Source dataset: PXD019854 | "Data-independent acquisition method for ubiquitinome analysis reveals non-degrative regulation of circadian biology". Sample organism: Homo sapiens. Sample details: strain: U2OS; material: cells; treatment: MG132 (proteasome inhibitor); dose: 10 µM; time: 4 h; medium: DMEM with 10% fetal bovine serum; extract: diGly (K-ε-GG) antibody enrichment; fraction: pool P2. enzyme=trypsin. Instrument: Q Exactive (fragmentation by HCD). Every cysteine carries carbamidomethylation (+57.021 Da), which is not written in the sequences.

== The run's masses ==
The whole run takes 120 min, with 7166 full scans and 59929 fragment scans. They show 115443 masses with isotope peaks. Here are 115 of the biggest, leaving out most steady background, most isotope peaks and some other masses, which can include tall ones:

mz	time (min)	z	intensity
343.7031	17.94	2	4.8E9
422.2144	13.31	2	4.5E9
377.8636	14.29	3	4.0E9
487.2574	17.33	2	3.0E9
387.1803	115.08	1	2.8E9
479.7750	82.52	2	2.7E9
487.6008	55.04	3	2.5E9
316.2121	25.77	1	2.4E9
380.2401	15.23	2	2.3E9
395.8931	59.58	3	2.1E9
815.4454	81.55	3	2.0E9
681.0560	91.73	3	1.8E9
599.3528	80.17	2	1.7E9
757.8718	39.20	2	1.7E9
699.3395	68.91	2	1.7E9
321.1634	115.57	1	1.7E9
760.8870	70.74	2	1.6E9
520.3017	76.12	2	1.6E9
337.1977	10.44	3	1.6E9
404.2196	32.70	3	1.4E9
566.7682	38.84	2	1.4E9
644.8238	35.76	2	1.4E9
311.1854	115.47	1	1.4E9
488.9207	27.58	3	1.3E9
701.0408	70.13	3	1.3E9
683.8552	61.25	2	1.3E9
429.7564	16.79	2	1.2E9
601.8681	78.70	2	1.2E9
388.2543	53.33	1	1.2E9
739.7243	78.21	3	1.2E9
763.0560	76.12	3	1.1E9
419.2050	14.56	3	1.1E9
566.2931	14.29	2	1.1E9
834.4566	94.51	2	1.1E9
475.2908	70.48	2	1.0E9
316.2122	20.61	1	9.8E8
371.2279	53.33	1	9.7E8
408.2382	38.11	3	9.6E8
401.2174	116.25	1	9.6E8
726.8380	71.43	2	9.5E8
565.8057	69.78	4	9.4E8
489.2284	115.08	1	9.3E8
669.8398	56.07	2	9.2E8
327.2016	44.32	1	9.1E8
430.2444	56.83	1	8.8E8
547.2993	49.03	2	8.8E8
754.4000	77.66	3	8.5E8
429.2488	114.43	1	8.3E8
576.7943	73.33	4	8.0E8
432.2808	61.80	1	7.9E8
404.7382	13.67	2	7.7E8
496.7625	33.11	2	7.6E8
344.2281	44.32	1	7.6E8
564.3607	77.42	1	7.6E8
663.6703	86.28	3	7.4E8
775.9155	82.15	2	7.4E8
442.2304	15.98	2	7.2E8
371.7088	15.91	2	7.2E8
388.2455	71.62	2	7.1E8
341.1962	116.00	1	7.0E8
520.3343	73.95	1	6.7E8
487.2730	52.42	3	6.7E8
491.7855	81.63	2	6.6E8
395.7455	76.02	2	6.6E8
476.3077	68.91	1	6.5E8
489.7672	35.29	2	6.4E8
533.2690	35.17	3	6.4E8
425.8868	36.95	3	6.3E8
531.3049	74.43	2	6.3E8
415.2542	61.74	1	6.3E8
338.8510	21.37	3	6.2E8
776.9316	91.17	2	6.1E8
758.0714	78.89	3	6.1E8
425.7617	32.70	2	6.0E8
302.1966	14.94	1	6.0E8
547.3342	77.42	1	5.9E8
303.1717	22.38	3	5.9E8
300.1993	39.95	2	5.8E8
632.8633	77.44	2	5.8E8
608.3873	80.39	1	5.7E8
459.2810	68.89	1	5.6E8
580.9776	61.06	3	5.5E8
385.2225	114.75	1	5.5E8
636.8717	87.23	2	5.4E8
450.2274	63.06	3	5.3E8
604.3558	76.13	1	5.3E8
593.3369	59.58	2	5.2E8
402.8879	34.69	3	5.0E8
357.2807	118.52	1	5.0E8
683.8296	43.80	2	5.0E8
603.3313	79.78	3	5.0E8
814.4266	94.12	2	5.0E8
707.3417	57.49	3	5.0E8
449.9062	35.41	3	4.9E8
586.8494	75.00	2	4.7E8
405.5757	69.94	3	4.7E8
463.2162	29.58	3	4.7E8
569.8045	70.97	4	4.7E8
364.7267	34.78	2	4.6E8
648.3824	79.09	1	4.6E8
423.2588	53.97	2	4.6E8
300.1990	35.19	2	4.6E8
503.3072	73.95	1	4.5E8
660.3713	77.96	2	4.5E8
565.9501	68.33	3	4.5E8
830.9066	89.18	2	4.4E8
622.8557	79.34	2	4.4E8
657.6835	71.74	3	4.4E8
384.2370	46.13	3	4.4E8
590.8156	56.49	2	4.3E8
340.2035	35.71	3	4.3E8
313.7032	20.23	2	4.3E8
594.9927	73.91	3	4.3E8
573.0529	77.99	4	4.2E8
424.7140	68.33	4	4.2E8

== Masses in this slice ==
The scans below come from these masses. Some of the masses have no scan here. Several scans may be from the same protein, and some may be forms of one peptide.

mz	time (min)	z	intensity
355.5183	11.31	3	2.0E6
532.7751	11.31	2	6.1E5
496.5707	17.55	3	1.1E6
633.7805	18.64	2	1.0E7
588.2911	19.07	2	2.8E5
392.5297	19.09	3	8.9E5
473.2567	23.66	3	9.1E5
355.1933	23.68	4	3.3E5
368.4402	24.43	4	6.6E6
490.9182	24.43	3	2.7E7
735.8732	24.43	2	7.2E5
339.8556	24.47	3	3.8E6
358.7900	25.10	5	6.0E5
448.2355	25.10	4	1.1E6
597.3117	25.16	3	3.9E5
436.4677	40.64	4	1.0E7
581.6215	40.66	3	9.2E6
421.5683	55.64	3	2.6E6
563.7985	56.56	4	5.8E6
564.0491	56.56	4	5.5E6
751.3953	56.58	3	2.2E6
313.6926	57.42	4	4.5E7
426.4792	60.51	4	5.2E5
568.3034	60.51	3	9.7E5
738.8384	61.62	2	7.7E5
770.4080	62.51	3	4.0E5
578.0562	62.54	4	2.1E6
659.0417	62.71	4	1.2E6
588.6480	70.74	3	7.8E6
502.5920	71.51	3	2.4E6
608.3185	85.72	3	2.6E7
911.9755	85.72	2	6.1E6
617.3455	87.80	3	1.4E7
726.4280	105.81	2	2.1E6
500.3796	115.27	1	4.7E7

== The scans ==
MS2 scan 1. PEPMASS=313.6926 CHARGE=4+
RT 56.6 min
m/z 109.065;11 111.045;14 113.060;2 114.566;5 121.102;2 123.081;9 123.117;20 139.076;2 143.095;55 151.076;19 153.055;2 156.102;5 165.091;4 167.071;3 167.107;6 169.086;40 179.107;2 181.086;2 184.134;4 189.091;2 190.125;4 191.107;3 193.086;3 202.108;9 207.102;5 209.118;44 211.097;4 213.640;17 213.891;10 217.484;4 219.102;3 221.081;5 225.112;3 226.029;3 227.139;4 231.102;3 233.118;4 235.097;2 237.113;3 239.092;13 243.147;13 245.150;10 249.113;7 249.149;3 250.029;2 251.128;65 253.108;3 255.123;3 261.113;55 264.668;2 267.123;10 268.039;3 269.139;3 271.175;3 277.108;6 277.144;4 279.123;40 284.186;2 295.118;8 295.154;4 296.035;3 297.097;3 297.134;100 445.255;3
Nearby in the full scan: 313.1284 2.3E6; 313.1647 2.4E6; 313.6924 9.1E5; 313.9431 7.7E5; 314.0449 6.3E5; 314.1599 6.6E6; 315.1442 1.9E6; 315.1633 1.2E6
Assignments: no assignments
Peptide: no peptide assigned

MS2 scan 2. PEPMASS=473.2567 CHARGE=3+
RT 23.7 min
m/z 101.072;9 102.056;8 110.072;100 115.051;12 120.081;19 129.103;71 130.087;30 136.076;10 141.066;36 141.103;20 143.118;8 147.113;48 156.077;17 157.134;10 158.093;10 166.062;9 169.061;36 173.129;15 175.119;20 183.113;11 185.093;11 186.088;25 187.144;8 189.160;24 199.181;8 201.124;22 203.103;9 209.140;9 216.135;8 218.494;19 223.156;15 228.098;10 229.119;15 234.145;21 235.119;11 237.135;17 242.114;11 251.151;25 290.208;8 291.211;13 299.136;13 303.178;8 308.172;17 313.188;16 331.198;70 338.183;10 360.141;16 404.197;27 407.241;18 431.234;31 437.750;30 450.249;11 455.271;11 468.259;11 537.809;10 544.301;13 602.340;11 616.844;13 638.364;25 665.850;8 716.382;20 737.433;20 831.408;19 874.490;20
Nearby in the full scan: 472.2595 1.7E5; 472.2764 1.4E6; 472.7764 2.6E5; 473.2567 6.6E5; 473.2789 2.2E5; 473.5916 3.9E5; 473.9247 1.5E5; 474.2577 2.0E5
Assignments:
y1+ +K: 147.113
y2+ +S: 234.145
y3+ +P: 331.198
y4+ +H: 468.259
y6+ +GI: 638.364
y7+ +V: 737.433
y8+ +H: 874.490
y8++: 437.750
y10++ +TV: 537.809
y12++ +GT: 616.844
b2+ +AN: 186.088
y1-H2O+: 129.103
y1-NH3+: 130.087
y2-H2O+: 216.135
y3-H2O+: 313.188
y4-H2O+: 450.249
b2-NH3+: 169.061
a2+: 158.093
internal-TV-CO: 173.129
internal-TV-H2O: 183.113
internal-PS: 185.093
internal-TV: 201.124
internal-TT: 203.103
internal-VH-CO: 209.140
internal-IH-CO: 223.156
internal-HP: 235.119
internal-VH: 237.135
internal-IH: 251.151
internal-GIH: 308.172
internal-TVH: 338.183
internal-HVGI: 407.241
imm H: 110.072
Peptide: ANGTTVHVGIHPSK
How sure: 99%
Source protein: Large ribosomal subunit protein uL24 (RPL26, P61254) (or a close relative)

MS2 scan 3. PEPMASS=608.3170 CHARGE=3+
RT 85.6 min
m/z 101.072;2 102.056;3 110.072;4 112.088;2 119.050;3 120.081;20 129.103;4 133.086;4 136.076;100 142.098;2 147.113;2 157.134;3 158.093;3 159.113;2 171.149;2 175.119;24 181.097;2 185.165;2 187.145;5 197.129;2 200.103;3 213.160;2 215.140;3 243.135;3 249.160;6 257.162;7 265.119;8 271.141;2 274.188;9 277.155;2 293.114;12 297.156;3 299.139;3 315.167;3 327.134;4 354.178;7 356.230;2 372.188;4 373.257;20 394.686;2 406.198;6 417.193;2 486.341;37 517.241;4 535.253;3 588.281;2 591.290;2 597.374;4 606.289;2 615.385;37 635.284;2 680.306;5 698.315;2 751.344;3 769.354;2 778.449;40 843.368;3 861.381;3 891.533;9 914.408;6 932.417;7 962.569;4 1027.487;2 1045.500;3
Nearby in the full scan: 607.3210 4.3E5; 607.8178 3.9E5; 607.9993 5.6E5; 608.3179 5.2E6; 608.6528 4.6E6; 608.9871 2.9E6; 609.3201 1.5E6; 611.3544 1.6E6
Assignments:
y1+ +R: 175.119
y2+ +V: 274.188
y3+ +V: 373.257
y4+ +L: 486.341
y5+ +E: 615.385
y6+ +Y: 778.449
y7+ +L: 891.533
y8+ +A: 962.569
b2+ +EK[GG]: 372.188
b3+ +Y: 535.253
b4+ +Y: 698.315
b5+ +Y: 861.381
b6+ +A: 932.417
b7+ +L: 1045.500
y1-NH3+: 158.093
y2-NH3+: 257.162
y3-NH3+: 356.230
y5-H2O+: 597.374
b2-H2O+: 354.178
b3-H2O+: 517.241
b4-H2O+: 680.306
b5-H2O+: 843.368
b6-H2O+: 914.408
b7-H2O+: 1027.487
a1+: 102.056
internal-LV-CO: 185.165
internal-LV: 213.160
internal-EL-CO: 215.140
internal-EL: 243.135
internal-LY-CO: 249.160
internal-YE-CO: 265.119
internal-LY: 277.155
internal-YE: 293.114
internal-YY-CO: 299.139
internal-YY: 327.134
internal-LYE: 406.198
imm R-NH3: 112.088
imm Y: 136.076
Peptide: EK[GG]YYYALYELVVR
How sure: 99%
Source protein: Laminin subunit beta-2 (LAMB2, P55268)

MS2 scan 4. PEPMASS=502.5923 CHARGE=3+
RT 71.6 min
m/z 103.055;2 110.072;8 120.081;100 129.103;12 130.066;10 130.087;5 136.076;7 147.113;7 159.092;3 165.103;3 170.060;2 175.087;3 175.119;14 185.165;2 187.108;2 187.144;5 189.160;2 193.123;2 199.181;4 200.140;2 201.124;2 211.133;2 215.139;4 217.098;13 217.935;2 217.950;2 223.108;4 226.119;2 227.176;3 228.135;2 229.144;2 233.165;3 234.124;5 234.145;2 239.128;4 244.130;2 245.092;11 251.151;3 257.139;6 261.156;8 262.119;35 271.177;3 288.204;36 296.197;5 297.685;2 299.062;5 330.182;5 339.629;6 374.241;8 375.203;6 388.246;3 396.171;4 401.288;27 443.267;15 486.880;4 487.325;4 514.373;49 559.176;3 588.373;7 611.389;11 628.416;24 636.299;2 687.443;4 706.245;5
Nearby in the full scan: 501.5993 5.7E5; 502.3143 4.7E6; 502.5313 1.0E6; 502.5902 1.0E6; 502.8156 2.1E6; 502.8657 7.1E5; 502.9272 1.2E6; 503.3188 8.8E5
Assignments:
y1+ +K: 147.113
y2+ +N: 261.156
y3+ +L: 374.241
y4+ +I: 487.325
y5+ +T: 588.373
y6+ +V: 687.443
b4+: 559.176
b5+ +F: 706.245
y1-H2O+: 129.103
y1-NH3+: 130.087
y2-NH3+: 244.130
imm H: 110.072
imm F: 120.081
Peptide: NCHM[Oxidation]FLVTILNK
How sure: 99%
Source protein: Gamma-tubulin complex component 5 (TUBGCP5, Q96RT8)

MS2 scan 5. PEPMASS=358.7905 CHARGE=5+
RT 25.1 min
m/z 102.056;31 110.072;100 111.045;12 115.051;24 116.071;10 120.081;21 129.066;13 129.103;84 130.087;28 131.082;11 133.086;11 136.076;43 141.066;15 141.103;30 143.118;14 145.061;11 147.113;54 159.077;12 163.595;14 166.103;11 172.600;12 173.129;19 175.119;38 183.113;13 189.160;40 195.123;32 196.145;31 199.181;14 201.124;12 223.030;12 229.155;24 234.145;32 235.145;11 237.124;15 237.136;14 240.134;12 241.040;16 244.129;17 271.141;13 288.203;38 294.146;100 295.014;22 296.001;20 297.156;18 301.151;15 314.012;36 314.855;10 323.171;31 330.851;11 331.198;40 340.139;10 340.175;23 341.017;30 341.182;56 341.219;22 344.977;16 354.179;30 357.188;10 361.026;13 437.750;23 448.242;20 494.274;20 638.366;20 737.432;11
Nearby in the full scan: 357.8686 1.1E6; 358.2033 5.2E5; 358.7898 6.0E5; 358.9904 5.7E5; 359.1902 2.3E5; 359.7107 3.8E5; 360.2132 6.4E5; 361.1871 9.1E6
Relative to scan 2, this peptide measures about 372.17 Da heavier. The peaks in common include that scan's y1+, y2+, y3+, y6+, y7+ and y8++.
Assignments:
y1+ +K: 147.113
y2+ +S: 234.145
y3+ +P: 331.198
y3++: 166.103
y6+ +GIH: 638.366
y7+ +V: 737.432
y8++ +H: 437.750
y1-H2O+: 129.103
y1-NH3+: 130.087
b2-H2O+: 354.179
a1+: 102.056
imm H: 110.072
Peptide: EK[GG]AN[Deamidated]GTTVHVGIHPSK
How sure: 65%
Source protein: Large ribosomal subunit protein uL24 (RPL26, P61254) (or a close relative), if the peptide is right

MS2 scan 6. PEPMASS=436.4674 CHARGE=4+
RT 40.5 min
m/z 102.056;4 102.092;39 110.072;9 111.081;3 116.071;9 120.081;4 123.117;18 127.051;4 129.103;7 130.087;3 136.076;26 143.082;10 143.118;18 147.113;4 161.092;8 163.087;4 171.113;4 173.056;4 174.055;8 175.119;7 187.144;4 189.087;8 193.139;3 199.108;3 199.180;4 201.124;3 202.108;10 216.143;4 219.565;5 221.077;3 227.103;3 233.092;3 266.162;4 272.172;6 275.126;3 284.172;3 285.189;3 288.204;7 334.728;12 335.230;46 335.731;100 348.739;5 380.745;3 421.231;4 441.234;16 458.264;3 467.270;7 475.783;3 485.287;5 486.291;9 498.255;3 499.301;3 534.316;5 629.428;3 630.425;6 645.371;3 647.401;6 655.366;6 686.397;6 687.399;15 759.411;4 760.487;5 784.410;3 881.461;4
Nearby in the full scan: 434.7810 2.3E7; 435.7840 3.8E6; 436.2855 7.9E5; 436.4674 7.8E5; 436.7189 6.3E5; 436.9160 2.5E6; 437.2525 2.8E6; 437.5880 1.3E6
Assignments:
y1+ +R: 175.119
y4+ +THK[GG]: 655.366
y5+ +E: 784.410
y6+ +P: 881.461
y6++: 441.234
y7++ +N: 498.255
b2+ +GI: 171.113
a2+: 143.118
imm E: 102.056
imm H: 110.072
imm Y: 136.076
Peptide: GIGDELYNPETHK[GG]R
How sure: 90%
Source protein: Polyamine-transporting ATPase 13A3 (ATP13A3, Q9H7F0)

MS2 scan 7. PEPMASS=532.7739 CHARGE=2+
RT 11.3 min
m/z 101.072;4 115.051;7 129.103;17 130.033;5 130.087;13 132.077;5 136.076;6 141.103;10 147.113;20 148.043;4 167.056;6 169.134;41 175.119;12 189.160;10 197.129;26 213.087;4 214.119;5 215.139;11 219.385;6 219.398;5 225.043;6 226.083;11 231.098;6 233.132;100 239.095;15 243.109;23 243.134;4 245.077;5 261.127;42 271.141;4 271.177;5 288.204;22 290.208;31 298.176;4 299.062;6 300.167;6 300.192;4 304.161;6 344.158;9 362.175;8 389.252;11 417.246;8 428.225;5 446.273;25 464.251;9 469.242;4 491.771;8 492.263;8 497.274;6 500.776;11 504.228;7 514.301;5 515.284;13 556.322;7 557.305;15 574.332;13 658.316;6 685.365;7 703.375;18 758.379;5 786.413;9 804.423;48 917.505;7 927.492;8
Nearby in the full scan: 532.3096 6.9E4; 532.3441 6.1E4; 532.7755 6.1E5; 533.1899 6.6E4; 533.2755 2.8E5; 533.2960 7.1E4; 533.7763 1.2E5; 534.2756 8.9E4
Assignments:
y1+ +K: 147.113
y2+ +K[GG]: 389.252
y3+ +G: 446.273
y4+ +Q: 574.332
y5+ +E: 703.375
y6+ +T: 804.423
y7+ +L: 917.505
b2+ +M[Oxidation]L: 261.127
b3+ +T: 362.175
y1-H2O+: 129.103
y1-NH3+: 130.087
y4-H2O+: 556.322
y4-NH3+: 557.305
y5-H2O+: 685.365
y6-H2O+: 786.413
b2-CH4SO+: 197.129
b3-CH4SO+: 298.176
a2+: 233.132
p-CH4SO++: 500.776
internal-TE-H2O: 213.087
internal-LT: 215.139
internal-TE: 231.098
internal-GK[GG]: 300.167
internal-QGK[GG]: 428.225
imm Q: 101.072
Peptide: M[Oxidation]LTEQGK[GG]K
How sure: 99%
Source protein: NAD(P) transhydrogenase, mitochondrial (NNT, Q13423)

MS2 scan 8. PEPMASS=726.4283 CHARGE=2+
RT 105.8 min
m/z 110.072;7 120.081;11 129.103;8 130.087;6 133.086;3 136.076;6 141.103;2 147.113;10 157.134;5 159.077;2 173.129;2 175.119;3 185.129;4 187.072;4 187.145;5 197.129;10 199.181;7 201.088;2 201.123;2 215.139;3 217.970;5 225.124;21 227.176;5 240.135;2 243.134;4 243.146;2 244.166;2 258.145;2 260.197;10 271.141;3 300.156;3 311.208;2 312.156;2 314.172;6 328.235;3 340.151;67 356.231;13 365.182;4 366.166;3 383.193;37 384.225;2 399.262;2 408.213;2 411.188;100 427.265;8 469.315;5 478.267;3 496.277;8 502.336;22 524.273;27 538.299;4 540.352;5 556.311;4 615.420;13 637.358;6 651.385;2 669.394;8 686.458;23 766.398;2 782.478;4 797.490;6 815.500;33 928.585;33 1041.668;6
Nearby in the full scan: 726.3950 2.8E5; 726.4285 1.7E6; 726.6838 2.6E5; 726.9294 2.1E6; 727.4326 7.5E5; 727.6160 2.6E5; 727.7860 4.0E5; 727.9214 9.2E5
Assignments:
y1+ +K: 147.113
y2+ +L: 260.197
y3+ +K[GG]: 502.336
y4+ +L: 615.420
y5+ +A: 686.458
y6+ +E: 815.500
y7+ +L: 928.585
y8+ +L: 1041.668
b2+ +[Gln->pyro-Glu]-QL: 225.124
b3+ +D: 340.151
b4+ +A: 411.188
b5+ +L: 524.273
b6+ +L: 637.358
b7+ +E: 766.398
y1-H2O+: 129.103
y1-NH3+: 130.087
y6-H2O+: 797.490
a2+: 197.129
a3+: 312.156
a4+: 383.193
a5+: 496.277
internal-AL-CO: 157.134
internal-DA-CO: 159.077
internal-AL: 185.129
internal-DA: 187.072
internal-LL-CO: 199.181
internal-EA: 201.088
internal-LE-CO: 215.139
internal-LL: 227.176
internal-LE: 243.134
internal-LDA: 300.156
internal-LEA: 314.172
internal-LK[GG]-CO: 328.235
internal-LK[GG]: 356.231
internal-ALK[GG]: 427.265
internal-LK[GG]L: 469.315
internal-ALK[GG]L: 540.352
internal-EALK[GG]: 556.311
Peptide: [Gln->pyro-Glu]-QLDALLEALK[GG]LK
How sure: 99%
Source protein: Laminin subunit beta-2 (LAMB2, P55268)

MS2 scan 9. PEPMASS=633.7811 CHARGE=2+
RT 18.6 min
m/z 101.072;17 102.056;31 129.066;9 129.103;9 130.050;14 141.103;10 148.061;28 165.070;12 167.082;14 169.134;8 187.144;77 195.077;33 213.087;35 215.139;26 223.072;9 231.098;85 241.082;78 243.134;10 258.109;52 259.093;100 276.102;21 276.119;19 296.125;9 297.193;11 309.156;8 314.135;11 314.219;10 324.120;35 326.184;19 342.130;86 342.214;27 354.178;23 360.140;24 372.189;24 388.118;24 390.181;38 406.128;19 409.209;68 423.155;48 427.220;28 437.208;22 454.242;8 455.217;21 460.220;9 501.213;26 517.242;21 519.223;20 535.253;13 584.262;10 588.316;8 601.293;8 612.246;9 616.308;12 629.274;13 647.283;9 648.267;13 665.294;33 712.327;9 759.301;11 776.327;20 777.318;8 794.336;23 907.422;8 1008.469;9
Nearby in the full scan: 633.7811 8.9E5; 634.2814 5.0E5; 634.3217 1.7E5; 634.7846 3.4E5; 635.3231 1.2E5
Assignments:
y1+ +E: 148.061
y2+ +Q: 276.119
y3+ +M[Oxidation]: 423.155
y4+ +K[GG]: 665.294
y5+ +E: 794.336
y6+ +I: 907.422
y7+ +T: 1008.469
b2+ +EE: 259.093
b3+ +T: 360.140
y1-H2O+: 130.050
y2-H2O+: 258.109
y3-NH3+: 406.128
y4-CH4SO+: 601.293
y4-H2O+: 647.283
y4-NH3+: 648.267
y5-H2O+: 776.327
b2-H2O+: 241.082
b3-H2O+: 342.130
b4-H2O+: 455.217
b5-H2O+: 584.262
a1+: 102.056
a2+: 231.098
internal-TI-CO: 187.144
internal-TI: 215.139
internal-IE: 243.134
internal-M[Oxidation]Q: 276.102
internal-EK[GG]-H2O: 354.178
internal-EK[GG]: 372.189
internal-K[GG]M[Oxidation]: 390.181
internal-EK[GG]M[Oxidation]-H2O: 501.213
internal-EK[GG]M[Oxidation]: 519.223
imm Q: 101.072
Peptide: EETIEK[GG]M[Oxidation]QE
How sure: 99%
Source protein: Large ribosomal subunit protein uL24 (RPL26, P61254)

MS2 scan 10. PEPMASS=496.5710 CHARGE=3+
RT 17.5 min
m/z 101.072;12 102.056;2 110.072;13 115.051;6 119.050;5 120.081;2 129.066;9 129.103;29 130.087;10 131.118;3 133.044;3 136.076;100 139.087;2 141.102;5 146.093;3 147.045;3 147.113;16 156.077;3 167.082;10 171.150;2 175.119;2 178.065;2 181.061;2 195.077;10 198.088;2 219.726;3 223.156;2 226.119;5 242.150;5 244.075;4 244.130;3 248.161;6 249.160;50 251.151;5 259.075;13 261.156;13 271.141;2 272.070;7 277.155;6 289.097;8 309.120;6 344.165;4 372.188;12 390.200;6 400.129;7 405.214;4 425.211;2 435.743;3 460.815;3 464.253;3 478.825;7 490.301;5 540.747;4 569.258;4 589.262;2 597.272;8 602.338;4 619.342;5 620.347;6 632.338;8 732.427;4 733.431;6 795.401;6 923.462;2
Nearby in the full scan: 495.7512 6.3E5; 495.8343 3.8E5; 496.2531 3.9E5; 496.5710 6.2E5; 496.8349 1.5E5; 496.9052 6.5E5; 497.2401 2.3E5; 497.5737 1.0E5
Assignments:
y1+ +K: 147.113
y2+ +N: 261.156
y3+ +E: 390.200
y4+ +K[GG]: 632.338
y5+ +Y: 795.401
y6+ +Q: 923.462
b2+ +YI: 277.155
b3+ +Q: 405.214
y1-H2O+: 129.103
y1-NH3+: 130.087
y2-NH3+: 244.130
y3-H2O+: 372.188
y8-H2O++: 597.272
b7-H2O++: 540.747
a2+: 249.160
internal-IQ: 242.150
internal-QC: 289.097
imm Q: 101.072
imm E: 102.056
imm C(cam): 133.044
imm Y: 136.076
Peptide: YIQCQYK[GG]ENK
How sure: 99%
Source protein: 5-hydroxytryptamine receptor 2A (HTR2A, P28223)

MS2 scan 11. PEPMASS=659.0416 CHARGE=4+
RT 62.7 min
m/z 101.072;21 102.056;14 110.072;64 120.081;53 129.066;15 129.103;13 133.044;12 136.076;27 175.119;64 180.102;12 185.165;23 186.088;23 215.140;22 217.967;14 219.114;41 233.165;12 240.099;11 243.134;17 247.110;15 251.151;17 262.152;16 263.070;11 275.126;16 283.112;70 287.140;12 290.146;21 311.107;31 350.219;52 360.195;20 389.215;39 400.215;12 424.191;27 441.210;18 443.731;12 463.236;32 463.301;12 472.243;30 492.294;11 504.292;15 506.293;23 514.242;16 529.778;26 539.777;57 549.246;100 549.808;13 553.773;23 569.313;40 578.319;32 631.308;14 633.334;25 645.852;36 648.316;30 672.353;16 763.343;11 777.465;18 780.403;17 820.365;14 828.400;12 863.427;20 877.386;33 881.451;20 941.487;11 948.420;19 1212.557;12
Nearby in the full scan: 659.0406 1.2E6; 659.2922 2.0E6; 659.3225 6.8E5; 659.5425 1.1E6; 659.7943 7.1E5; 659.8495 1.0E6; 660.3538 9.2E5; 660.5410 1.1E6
Assignments:
y1+ +R: 175.119
y2+ +D: 290.146
y3+ +V: 389.215
y4+ +C: 549.246
y4++: 275.126
y5+ +V: 648.316
y6+ +D: 763.343
y7+ +G: 820.365
y8+ +G: 877.386
y9+ +A: 948.420
b2+ +M[Oxidation]Y: 311.107
b3+ +L: 424.191
b2-CH4SO+: 247.110
b3-CH4SO+: 360.195
a2+: 283.112
internal-AGG: 186.088
imm Q: 101.072
imm E: 102.056
imm H: 110.072
imm F: 120.081
imm C(cam): 133.044
imm Y: 136.076
Peptide: M[Oxidation]YLEQSDFHEK[GG]FAGGDVCVDR
How sure: 99%
Source protein: Gamma-tubulin complex component 5 (TUBGCP5, Q96RT8)

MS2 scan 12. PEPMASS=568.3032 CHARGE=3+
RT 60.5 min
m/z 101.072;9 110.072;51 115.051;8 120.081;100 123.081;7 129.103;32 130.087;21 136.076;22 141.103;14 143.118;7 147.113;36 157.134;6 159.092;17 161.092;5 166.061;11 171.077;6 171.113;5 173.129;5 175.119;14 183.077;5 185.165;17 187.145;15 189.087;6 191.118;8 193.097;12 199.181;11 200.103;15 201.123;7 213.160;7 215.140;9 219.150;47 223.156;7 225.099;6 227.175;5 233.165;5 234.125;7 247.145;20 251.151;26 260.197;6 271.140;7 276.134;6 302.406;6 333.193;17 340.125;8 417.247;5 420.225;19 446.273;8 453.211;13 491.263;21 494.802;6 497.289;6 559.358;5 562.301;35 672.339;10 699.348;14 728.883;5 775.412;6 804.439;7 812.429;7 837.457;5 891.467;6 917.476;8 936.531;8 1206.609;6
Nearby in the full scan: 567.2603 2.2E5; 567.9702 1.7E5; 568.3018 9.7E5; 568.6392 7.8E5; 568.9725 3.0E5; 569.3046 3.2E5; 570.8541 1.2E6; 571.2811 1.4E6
Assignments:
y1+ +K: 147.113
y2+ +W: 333.193
y3+ +S: 420.225
y4+ +A: 491.263
y5+ +A: 562.301
y6+ +K[GG]: 804.439
y7+ +S: 891.467
y10+ +SDL: 1206.609
y11++ +H: 672.339
y12++ +I: 728.883
b2+ +FV: 247.145
b4+ +IH: 497.289
b6+ +SD: 699.348
b7+ +L: 812.429
y1-H2O+: 129.103
y1-NH3+: 130.087
a2+: 219.150
internal-LS-CO: 173.129
internal-VI-CO: 185.165
internal-LS: 201.123
internal-VI: 213.160
internal-IH-CO: 223.156
internal-HS: 225.099
internal-IH: 251.151
internal-HSD: 340.125
internal-IHSD: 453.211
imm H: 110.072
imm F: 120.081
imm W: 159.092
Peptide: FVIHSDLSK[GG]AASWK
How sure: 99%
Source protein: Gamma-tubulin complex component 5 (TUBGCP5, Q96RT8)

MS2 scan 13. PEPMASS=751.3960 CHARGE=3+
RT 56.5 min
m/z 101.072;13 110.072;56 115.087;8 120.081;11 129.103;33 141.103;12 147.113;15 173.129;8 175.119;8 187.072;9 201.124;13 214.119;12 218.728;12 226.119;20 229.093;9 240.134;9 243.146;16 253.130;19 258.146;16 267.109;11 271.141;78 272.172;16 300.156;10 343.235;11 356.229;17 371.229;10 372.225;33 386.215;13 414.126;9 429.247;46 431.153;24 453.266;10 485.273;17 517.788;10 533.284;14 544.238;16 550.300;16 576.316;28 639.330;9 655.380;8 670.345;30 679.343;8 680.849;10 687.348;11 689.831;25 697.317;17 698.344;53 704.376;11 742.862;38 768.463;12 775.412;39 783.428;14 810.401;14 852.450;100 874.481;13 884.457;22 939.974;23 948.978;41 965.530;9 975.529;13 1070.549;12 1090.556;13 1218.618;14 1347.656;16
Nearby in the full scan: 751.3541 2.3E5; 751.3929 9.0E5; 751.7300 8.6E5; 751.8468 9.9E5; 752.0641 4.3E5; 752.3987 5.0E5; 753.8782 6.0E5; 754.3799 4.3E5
Assignments:
y1+ +K: 147.113
y3+ +PQ: 372.225
y4+ +G: 429.247
y5+ +F: 576.316
y6+ +Q: 704.376
y7+ +A: 775.412
y8+ +V: 874.481
y9+ +T: 975.529
y10+ +D: 1090.556
y11+ +Q: 1218.618
y12+ +E: 1347.656
y13++ +H: 742.862
y16++ +GLI: 884.457
y17++ +E: 948.978
b2+ +LK[GG]: 356.229
b3+ +E: 485.273
b5+ +GL: 655.380
b6+ +I: 768.463
b7++ +H: 453.266
b8++ +E: 517.788
b10++ +QD: 639.330
y1-H2O+: 129.103
y2-NH3+: 258.146
y6-NH3+: 687.348
y17-H2O++: 939.974
b11-H2O++: 680.849
internal-TV-CO: 173.129
internal-EG: 187.072
internal-TV: 201.124
internal-PQ: 226.119
internal-HE: 267.109
internal-EGL: 300.156
imm Q: 101.072
imm H: 110.072
imm F: 120.081
Peptide: LK[GG]EGLIHEQDTVAQFGPQK
How sure: 99%
Source protein: Gamma-tubulin complex component 5 (TUBGCP5, Q96RT8)

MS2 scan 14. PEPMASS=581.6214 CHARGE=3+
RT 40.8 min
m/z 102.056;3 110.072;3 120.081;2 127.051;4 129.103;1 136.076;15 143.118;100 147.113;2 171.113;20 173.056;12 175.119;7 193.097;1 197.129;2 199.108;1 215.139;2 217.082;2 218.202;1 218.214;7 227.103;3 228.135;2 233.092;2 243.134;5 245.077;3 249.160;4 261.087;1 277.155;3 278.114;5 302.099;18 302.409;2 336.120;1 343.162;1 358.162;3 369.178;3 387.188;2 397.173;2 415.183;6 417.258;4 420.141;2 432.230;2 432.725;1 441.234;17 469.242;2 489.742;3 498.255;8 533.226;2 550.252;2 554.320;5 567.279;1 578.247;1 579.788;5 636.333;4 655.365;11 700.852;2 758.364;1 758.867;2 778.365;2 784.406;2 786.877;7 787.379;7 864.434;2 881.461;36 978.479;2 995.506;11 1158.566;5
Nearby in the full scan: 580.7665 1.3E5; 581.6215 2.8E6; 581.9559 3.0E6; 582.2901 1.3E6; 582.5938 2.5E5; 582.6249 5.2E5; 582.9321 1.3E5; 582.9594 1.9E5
Same neutral mass as scan 6, in a different charge state and at about the same time. Recurring here: scan 6's b2+, y1+, y4+, y5+, y6+, y6++ and y7++.
Assignments:
y1+ +R: 175.119
y2+ +K[GG]: 417.258
y3+ +H: 554.320
y4+ +T: 655.365
y5+ +E: 784.406
y6+ +P: 881.461
y6++: 441.234
y7+ +N: 995.506
y7++: 498.255
y8+ +Y: 1158.566
y8++: 579.788
y9++ +L: 636.333
y10++ +E: 700.852
y11++ +D: 758.364
y12++ +G: 786.877
b2+ +GI: 171.113
b3+ +G: 228.135
b4+ +D: 343.162
y6-NH3+: 864.434
y6-H2O++: 432.230
y6-NH3++: 432.725
y7-NH3+: 978.479
y7-NH3++: 489.742
y12-NH3++: 778.365
b6-H2O+: 567.279
a2+: 143.118
internal-GD: 173.056
internal-PE-CO: 199.108
internal-EL-CO: 215.139
internal-DE-CO: 217.082
internal-PE: 227.103
internal-EL: 243.134
internal-DE: 245.077
internal-LY-CO: 249.160
internal-LY: 277.155
internal-YN: 278.114
internal-GDE: 302.099
internal-DEL: 358.162
internal-IGDE: 415.183
imm E: 102.056
imm H: 110.072
imm Y: 136.076
y11++ isotope: 758.867
y12++ isotope: 787.379
Peptide: GIGDELYNPETHK[GG]R
How sure: 99%
Source protein: Polyamine-transporting ATPase 13A3 (ATP13A3, Q9H7F0)

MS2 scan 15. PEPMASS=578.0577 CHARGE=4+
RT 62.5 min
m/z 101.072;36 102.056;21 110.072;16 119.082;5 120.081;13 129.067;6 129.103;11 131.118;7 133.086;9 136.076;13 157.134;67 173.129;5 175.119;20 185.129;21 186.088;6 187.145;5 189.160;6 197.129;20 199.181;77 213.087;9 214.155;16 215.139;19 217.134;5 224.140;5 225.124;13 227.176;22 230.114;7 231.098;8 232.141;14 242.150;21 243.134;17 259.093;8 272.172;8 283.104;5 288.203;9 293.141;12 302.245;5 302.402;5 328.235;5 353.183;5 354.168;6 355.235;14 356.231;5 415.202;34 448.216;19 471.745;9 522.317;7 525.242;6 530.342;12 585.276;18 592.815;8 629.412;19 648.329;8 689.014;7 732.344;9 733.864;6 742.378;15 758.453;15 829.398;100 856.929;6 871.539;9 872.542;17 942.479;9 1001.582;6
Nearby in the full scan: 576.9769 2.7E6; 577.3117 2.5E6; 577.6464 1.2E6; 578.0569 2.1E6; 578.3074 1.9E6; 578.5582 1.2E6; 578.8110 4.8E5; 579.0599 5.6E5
Assignments:
y1+ +R: 175.119
y2+ +G: 232.141
y4+ +SE: 448.216
y5+ +H: 585.276
y5++: 293.141
y6+ +F: 732.344
y7+ +P: 829.398
y7++: 415.202
y8+ +I: 942.479
y8++: 471.745
y9++ +K[GG]: 592.815
y12++ +GNQ: 742.378
y14++ +TQ: 856.929
b2+ +LL: 227.176
b3+ +Q: 355.235
y10-NH3++: 648.329
y12-NH3++: 733.864
a2+: 199.181
internal-QG: 186.088
internal-ET-H2O: 213.087
internal-LQ-CO: 214.155
internal-LE-CO: 215.139
internal-LE-H2O: 225.124
internal-TQ: 230.114
internal-ET: 231.098
internal-LQ: 242.150
internal-LE: 243.134
internal-K[GG]I-CO: 328.235
internal-K[GG]I: 356.231
imm Q: 101.072
imm E: 102.056
imm H: 110.072
imm F: 120.081
Peptide: LLQLETQGNQK[GG]IPFHSEGR
How sure: 99%
Source protein: Isoform 4 of Protein C1orf43 (C1orf43, Q9BWL3-4)

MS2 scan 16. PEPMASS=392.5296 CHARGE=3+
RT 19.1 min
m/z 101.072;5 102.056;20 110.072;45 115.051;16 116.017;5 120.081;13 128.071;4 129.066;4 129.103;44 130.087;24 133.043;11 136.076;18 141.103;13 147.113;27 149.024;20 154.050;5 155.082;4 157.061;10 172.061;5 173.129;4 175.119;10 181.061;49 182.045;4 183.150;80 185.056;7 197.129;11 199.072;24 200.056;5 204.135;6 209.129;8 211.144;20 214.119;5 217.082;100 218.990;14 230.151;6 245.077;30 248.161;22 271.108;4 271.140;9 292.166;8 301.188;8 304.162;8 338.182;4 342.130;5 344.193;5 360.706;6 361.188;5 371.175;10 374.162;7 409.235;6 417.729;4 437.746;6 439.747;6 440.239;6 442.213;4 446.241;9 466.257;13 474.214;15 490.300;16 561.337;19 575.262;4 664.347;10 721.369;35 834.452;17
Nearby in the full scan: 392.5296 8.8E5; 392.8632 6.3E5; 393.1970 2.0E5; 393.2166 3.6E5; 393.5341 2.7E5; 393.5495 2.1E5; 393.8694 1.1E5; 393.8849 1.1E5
Assignments:
y1+ +K: 147.113
y2+ +T: 248.161
y3+ +K[GG]: 490.300
y4+ +A: 561.337
y5+ +C: 721.369
y5++: 361.188
y6+ +L: 834.452
y6++: 417.729
y7++ +P: 466.257
b2+ +DE: 245.077
b3+ +P: 342.130
y1-H2O+: 129.103
y1-NH3+: 130.087
y2-H2O+: 230.151
a2+: 217.082
internal-PLC: 371.175
internal-PLCA: 442.213
internal-CAK[GG]: 474.214
internal-CAK[GG]T: 575.262
imm E: 102.056
imm C(cam): 133.043
Peptide: DEPLCAK[GG]TK
How sure: 99%
Source protein: Sentrin-specific protease 5 (SENP5, Q96HI0)

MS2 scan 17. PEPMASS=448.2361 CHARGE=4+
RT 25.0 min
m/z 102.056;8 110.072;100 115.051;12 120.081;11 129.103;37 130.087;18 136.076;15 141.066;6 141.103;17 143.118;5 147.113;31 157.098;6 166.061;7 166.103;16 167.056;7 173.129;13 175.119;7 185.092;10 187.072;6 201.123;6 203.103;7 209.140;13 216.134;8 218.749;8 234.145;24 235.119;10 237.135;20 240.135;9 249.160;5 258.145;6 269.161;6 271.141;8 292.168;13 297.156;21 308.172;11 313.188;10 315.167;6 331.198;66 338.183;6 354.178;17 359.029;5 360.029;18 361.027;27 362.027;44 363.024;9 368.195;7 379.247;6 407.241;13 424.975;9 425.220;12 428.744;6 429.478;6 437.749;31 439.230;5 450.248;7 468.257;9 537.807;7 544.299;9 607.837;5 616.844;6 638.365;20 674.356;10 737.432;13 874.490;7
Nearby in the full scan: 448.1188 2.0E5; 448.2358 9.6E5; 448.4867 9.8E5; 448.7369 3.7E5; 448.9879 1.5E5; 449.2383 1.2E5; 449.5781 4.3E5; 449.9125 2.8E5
Against scan 2, the neutral mass is about 372.17 Da heavier. Recurring here: that scan's y3+, y4+, y6+, y7+, y8+, y8++, y10++ and y12++.
Assignments:
y1+ +K: 147.113
y2+ +S: 234.145
y3+ +P: 331.198
y3++: 166.103
y4+ +H: 468.257
y6+ +GI: 638.365
y7+ +V: 737.432
y8+ +H: 874.490
y8++: 437.749
y8+++: 292.168
y10++ +TV: 537.807
y12++ +GT: 616.844
y13++ +N[Deamidated]: 674.356
y1-H2O+: 129.103
y1-NH3+: 130.087
y2-H2O+: 216.134
y3-H2O+: 313.188
y3-H2O++: 157.098
y4-H2O+: 450.248
y8-H2O++: 428.744
y12-H2O++: 607.837
b2-H2O+: 354.178
a1+: 102.056
internal-TV-CO: 173.129
internal-PS: 185.092
internal-AN[Deamidated]: 187.072
internal-TV: 201.123
internal-TT: 203.103
internal-VH-CO: 209.140
internal-HP: 235.119
internal-VH: 237.135
internal-GIH: 308.172
internal-TVH: 338.183
internal-HVGI: 407.241
internal-TTVH: 439.230
imm H: 110.072
Peptide: EK[GG]AN[Deamidated]GTTVHVGIHPSK
How sure: 90%
Source protein: Large ribosomal subunit protein uL24 (RPL26, P61254) (or a close relative)

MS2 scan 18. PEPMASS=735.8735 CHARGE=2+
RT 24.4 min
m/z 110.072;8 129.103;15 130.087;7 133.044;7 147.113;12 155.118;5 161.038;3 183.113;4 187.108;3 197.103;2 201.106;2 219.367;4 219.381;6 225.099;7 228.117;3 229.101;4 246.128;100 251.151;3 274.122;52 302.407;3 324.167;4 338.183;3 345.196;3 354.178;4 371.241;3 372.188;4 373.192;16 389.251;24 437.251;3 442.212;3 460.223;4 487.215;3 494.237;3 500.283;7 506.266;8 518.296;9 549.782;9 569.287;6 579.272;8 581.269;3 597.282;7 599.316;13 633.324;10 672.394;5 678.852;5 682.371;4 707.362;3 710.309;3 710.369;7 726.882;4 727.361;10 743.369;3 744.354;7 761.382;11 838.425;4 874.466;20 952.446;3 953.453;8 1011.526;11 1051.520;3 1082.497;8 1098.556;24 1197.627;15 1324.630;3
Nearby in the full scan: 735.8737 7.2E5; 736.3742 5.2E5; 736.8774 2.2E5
Assignments:
y1+ +K: 147.113
y2+ +K[GG]: 389.251
y3+ +E: 518.296
y4+ +D: 633.324
y5+ +Q: 761.382
y6+ +L: 874.466
y7+ +H: 1011.526
y7++: 506.266
y8+ +S: 1098.556
y8++: 549.782
y9+ +V: 1197.627
y9++: 599.316
b2+ +CI: 274.122
b3+ +V: 373.192
b4+ +S: 460.223
b5+ +H: 597.282
b6+ +L: 710.369
b7+ +Q: 838.425
b8+ +D: 953.453
b9+ +E: 1082.497
b10+ +K[GG]: 1324.630
y1-H2O+: 129.103
y1-NH3+: 130.087
y2-H2O+: 371.241
y3-H2O+: 500.283
y5-H2O+: 743.369
y5-NH3+: 744.354
y5-H2O++: 372.188
b4-H2O+: 442.212
b5-H2O+: 579.272
a1+: 133.044
a2+: 246.128
a3+: 345.196
a5+: 569.287
a6+: 682.371
p-NH3++: 727.361
internal-VS: 187.108
internal-SH-CO: 197.103
internal-SH: 225.099
internal-HL: 251.151
internal-VSH: 324.167
internal-SHL: 338.183
internal-IVSH: 437.251
internal-DEK[GG]: 487.215
internal-HLQD: 494.237
imm H: 110.072
Peptide: CIVSHLQDEK[GG]K
How sure: 99%
Source protein: Laminin subunit beta-2 (LAMB2, P55268)

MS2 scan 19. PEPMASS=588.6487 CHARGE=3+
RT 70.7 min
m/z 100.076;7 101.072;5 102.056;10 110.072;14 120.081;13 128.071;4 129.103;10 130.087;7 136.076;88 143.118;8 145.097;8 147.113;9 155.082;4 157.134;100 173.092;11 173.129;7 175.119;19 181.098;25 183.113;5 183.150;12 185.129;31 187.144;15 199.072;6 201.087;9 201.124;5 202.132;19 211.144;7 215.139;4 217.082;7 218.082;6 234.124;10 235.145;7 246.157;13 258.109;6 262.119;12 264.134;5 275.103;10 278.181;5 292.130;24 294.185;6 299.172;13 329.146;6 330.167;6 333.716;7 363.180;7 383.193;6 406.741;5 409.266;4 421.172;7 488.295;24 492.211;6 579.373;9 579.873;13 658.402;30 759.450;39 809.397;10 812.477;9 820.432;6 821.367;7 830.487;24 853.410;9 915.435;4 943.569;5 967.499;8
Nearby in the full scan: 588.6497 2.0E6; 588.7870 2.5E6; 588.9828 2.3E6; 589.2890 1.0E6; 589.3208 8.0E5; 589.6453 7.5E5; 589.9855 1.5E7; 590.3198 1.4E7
Assignments:
y1+ +R: 175.119
y2+ +A: 246.157
y3+ +K[GG]: 488.295
y4++ +V: 294.185
y5+ +A: 658.402
y6+ +T: 759.450
y7+ +A: 830.487
y8+ +L: 943.569
b2+ +YQ: 292.130
b3+ +E: 421.172
b4+ +A: 492.211
b7+ +LSE: 821.367
y7-H2O+: 812.477
y7-H2O++: 406.741
b2-NH3+: 275.103
a2+: 264.134
internal-QEA: 329.146
internal-LSE: 330.167
imm Q: 101.072
imm E: 102.056
imm Y: 136.076
Peptide: YQEALSELATAVK[GG]AR
How sure: 99%
Source protein: Isoform 4 of Protein C1orf43 (C1orf43, Q9BWL3-4) (or a close relative)

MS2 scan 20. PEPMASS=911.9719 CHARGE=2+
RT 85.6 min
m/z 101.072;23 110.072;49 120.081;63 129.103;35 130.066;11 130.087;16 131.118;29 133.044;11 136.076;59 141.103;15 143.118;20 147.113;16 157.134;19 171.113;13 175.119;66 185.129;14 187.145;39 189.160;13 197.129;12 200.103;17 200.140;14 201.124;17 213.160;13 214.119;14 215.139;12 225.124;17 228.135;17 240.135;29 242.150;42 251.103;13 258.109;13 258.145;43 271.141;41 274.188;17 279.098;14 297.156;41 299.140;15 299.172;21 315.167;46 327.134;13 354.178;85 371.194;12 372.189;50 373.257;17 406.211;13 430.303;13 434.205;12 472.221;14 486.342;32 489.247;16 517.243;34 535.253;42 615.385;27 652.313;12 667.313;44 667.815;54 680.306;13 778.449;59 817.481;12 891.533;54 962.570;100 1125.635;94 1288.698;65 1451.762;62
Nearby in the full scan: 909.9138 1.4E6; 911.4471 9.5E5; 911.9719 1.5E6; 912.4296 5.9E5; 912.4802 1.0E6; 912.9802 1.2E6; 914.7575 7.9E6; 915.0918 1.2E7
The same neutral mass as scan 3, at another charge and at about the same time. Recurring here: that scan's y1+, y2+, y3+, y4+, y5+, y6+, y7+ and y8+.
Assignments:
y1+ +R: 175.119
y2+ +V: 274.188
y3+ +V: 373.257
y4+ +L: 486.342
y5+ +E: 615.385
y6+ +Y: 778.449
y7+ +L: 891.533
y8+ +A: 962.570
y9+ +Y: 1125.635
y10+ +Y: 1288.698
y11+ +Y: 1451.762
b2+ +EK[GG]: 372.189
b3+ +Y: 535.253
b2-H2O+: 354.178
b3-H2O+: 517.243
b4-H2O+: 680.306
internal-AL-CO: 157.134
internal-AL: 185.129
internal-LV: 213.160
internal-YY-CO: 299.140
internal-YY: 327.134
internal-K[GG]Y: 406.211
imm Y: 136.076
Peptide: EK[GG]YYYALYELVVR
How sure: 99%
Source protein: Laminin subunit beta-2 (LAMB2, P55268)

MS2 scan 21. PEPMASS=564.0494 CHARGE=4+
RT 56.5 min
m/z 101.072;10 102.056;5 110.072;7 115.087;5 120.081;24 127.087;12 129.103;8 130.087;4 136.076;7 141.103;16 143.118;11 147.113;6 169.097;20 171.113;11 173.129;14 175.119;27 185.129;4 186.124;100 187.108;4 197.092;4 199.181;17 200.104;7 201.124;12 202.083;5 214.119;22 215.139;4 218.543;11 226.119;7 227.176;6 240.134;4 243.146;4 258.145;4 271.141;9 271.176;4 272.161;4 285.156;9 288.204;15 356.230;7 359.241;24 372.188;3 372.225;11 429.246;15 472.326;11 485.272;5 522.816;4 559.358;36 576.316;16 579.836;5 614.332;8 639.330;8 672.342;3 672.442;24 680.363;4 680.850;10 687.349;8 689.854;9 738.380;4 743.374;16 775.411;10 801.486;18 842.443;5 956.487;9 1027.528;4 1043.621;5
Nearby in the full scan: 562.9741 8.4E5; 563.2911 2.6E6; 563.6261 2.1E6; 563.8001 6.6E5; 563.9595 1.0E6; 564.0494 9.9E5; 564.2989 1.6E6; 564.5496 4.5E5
Assignments:
y1+ +K: 147.113
y3+ +PQ: 372.225
y4+ +G: 429.246
y5+ +F: 576.316
y7+ +AQ: 775.411
b2+ +LK[GG]: 356.230
b3+ +E: 485.272
b10++: 639.330
b11++ +T: 689.854
y1-H2O+: 129.103
y1-NH3+: 130.087
y2-NH3+: 258.145
y6-NH3+: 687.349
b11-H2O++: 680.850
imm Q: 101.072
imm E: 102.056
imm H: 110.072
imm F: 120.081
Peptide: LK[GG]EGLIHEQDTVAQFGPQK as its M+1 isotope
How sure: 99%
Source protein: Gamma-tubulin complex component 5 (TUBGCP5, Q96RT8)

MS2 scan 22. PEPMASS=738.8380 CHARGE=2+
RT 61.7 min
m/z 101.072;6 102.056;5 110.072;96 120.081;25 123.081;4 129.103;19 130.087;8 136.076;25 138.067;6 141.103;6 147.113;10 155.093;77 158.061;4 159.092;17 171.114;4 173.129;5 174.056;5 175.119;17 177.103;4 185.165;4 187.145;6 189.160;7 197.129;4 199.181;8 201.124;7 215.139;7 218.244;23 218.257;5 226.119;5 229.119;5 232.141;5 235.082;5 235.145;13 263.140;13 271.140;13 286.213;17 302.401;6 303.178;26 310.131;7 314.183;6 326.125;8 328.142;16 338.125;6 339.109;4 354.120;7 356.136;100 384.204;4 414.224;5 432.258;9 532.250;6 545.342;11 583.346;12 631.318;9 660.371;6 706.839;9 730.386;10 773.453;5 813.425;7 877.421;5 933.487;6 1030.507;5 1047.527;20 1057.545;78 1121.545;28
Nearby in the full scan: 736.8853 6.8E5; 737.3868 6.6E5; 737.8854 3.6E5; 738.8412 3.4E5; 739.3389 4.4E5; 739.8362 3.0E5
Assignments: no assignments
Peptide: not identified

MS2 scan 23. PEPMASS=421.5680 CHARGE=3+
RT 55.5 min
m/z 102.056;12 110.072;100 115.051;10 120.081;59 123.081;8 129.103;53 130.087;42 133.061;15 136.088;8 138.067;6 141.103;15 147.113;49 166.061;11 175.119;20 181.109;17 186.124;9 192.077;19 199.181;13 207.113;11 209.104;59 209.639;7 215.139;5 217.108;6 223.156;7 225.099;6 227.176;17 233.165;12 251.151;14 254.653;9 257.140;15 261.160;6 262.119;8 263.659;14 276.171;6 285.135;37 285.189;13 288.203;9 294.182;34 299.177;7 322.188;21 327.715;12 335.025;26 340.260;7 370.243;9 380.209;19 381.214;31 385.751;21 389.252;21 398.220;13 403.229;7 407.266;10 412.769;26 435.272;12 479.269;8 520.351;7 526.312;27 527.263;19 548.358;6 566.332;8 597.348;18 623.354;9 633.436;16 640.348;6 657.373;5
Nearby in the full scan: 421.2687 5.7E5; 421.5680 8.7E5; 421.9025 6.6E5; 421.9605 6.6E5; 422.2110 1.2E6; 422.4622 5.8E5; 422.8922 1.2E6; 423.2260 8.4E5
Assignments:
y1+ +K: 147.113
y2+ +F: 294.182
y3+ +S: 381.214
y4+ +K[GG]: 623.354
b2+ +HF: 285.135
b3+ +L: 398.220
b4+ +E: 527.263
b5+ +L: 640.348
y1-H2O+: 129.103
y1-NH3+: 130.087
y2-H2O+: 276.171
b3-H2O+: 380.209
a2+: 257.140
imm E: 102.056
imm H: 110.072
imm F: 120.081
Peptide: HFLELK[GG]SFK
How sure: 98%
Source protein: Isoform 4 of Protein C1orf43 (C1orf43, Q9BWL3-4) (or a close relative)
Likely interfering peptide: AHLILFK, 2+, precursor 421.27. Ions: b2+ 209.104, b3+ 322.188, y3+ 407.266, b4+ 435.272, y4+ 520.351, b5+ 548.358, y5+ 633.436

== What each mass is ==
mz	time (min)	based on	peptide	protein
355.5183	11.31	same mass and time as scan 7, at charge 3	M[Oxidation]LTEQGK[GG]K	NNT
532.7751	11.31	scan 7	M[Oxidation]LTEQGK[GG]K	NNT
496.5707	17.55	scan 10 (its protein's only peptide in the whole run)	YIQCQYK[GG]ENK	HTR2A (rests on one peptide)
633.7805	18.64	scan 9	EETIEK[GG]M[Oxidation]QE	RPL26
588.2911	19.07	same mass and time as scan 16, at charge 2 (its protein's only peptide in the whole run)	DEPLCAK[GG]TK	SENP5 (rests on one peptide)
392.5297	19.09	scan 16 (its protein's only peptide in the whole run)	DEPLCAK[GG]TK	SENP5 (rests on one peptide)
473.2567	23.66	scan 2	ANGTTVHVGIHPSK	RPL26 (or a close relative)
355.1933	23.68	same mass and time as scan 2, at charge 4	ANGTTVHVGIHPSK	RPL26 (or a close relative)
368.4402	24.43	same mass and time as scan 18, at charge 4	CIVSHLQDEK[GG]K	LAMB2
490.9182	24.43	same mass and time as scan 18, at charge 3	CIVSHLQDEK[GG]K	LAMB2
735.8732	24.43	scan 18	CIVSHLQDEK[GG]K	LAMB2
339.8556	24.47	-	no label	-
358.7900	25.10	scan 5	EK[GG]AN[Deamidated]GTTVHVGIHPSK (uncertain)	RPL26 (or a close relative), if the peptide is right
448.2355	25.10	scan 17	EK[GG]AN[Deamidated]GTTVHVGIHPSK	RPL26 (or a close relative)
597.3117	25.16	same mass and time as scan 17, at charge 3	EK[GG]AN[Deamidated]GTTVHVGIHPSK	RPL26 (or a close relative)
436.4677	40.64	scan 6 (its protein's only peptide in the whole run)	GIGDELYNPETHK[GG]R	ATP13A3 (rests on one peptide)
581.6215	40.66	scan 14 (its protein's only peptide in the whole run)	GIGDELYNPETHK[GG]R	ATP13A3 (rests on one peptide)
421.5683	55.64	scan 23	HFLELK[GG]SFK	C1orf43 (or a close relative)
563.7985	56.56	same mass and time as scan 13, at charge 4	LK[GG]EGLIHEQDTVAQFGPQK	TUBGCP5
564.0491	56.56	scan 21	LK[GG]EGLIHEQDTVAQFGPQK as its M+1 isotope	TUBGCP5
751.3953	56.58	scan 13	LK[GG]EGLIHEQDTVAQFGPQK	TUBGCP5
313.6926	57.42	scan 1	no label	-
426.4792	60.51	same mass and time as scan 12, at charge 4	FVIHSDLSK[GG]AASWK	TUBGCP5
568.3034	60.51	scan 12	FVIHSDLSK[GG]AASWK	TUBGCP5
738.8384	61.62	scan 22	no label	-
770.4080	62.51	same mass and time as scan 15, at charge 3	LLQLETQGNQK[GG]IPFHSEGR	C1orf43
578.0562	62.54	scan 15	LLQLETQGNQK[GG]IPFHSEGR	C1orf43
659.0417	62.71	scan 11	M[Oxidation]YLEQSDFHEK[GG]FAGGDVCVDR	TUBGCP5
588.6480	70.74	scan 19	YQEALSELATAVK[GG]AR	C1orf43 (or a close relative)
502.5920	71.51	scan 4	NCHM[Oxidation]FLVTILNK	TUBGCP5
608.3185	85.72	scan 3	EK[GG]YYYALYELVVR	LAMB2
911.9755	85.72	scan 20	EK[GG]YYYALYELVVR	LAMB2
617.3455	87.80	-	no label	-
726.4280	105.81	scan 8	[Gln->pyro-Glu]-QLDALLEALK[GG]LK	LAMB2
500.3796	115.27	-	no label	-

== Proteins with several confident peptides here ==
- Scans 2, 9 and 17: 3 peptides of Large ribosomal subunit protein uL24 (RPL26, P61254). These scans cover residues 88-103 and 137-145 of its 145 residues. 2 of the peptides could also come from a close relative. Scan 5 may belong here too.
- Scans 3, 8, 18 and 20: 3 peptides of Laminin subunit beta-2 (LAMB2, P55268). These scans cover residues 77-87, 268-280 and 1662-1673 of its 1798 residues.
- Scans 4, 11, 12, 13 and 21: 4 peptides of Gamma-tubulin complex component 5 (TUBGCP5, Q96RT8). These scans cover residues 72-85, 653-673, 855-873 and 989-1000 of its 1024 residues.
- Scans 15, 19 and 23: 3 peptides of Isoform 4 of Protein C1orf43 (C1orf43, Q9BWL3-4). These scans cover residues 52-70, 127-141 and 183-191 of its 201 residues. 2 of the peptides could also come from a close relative.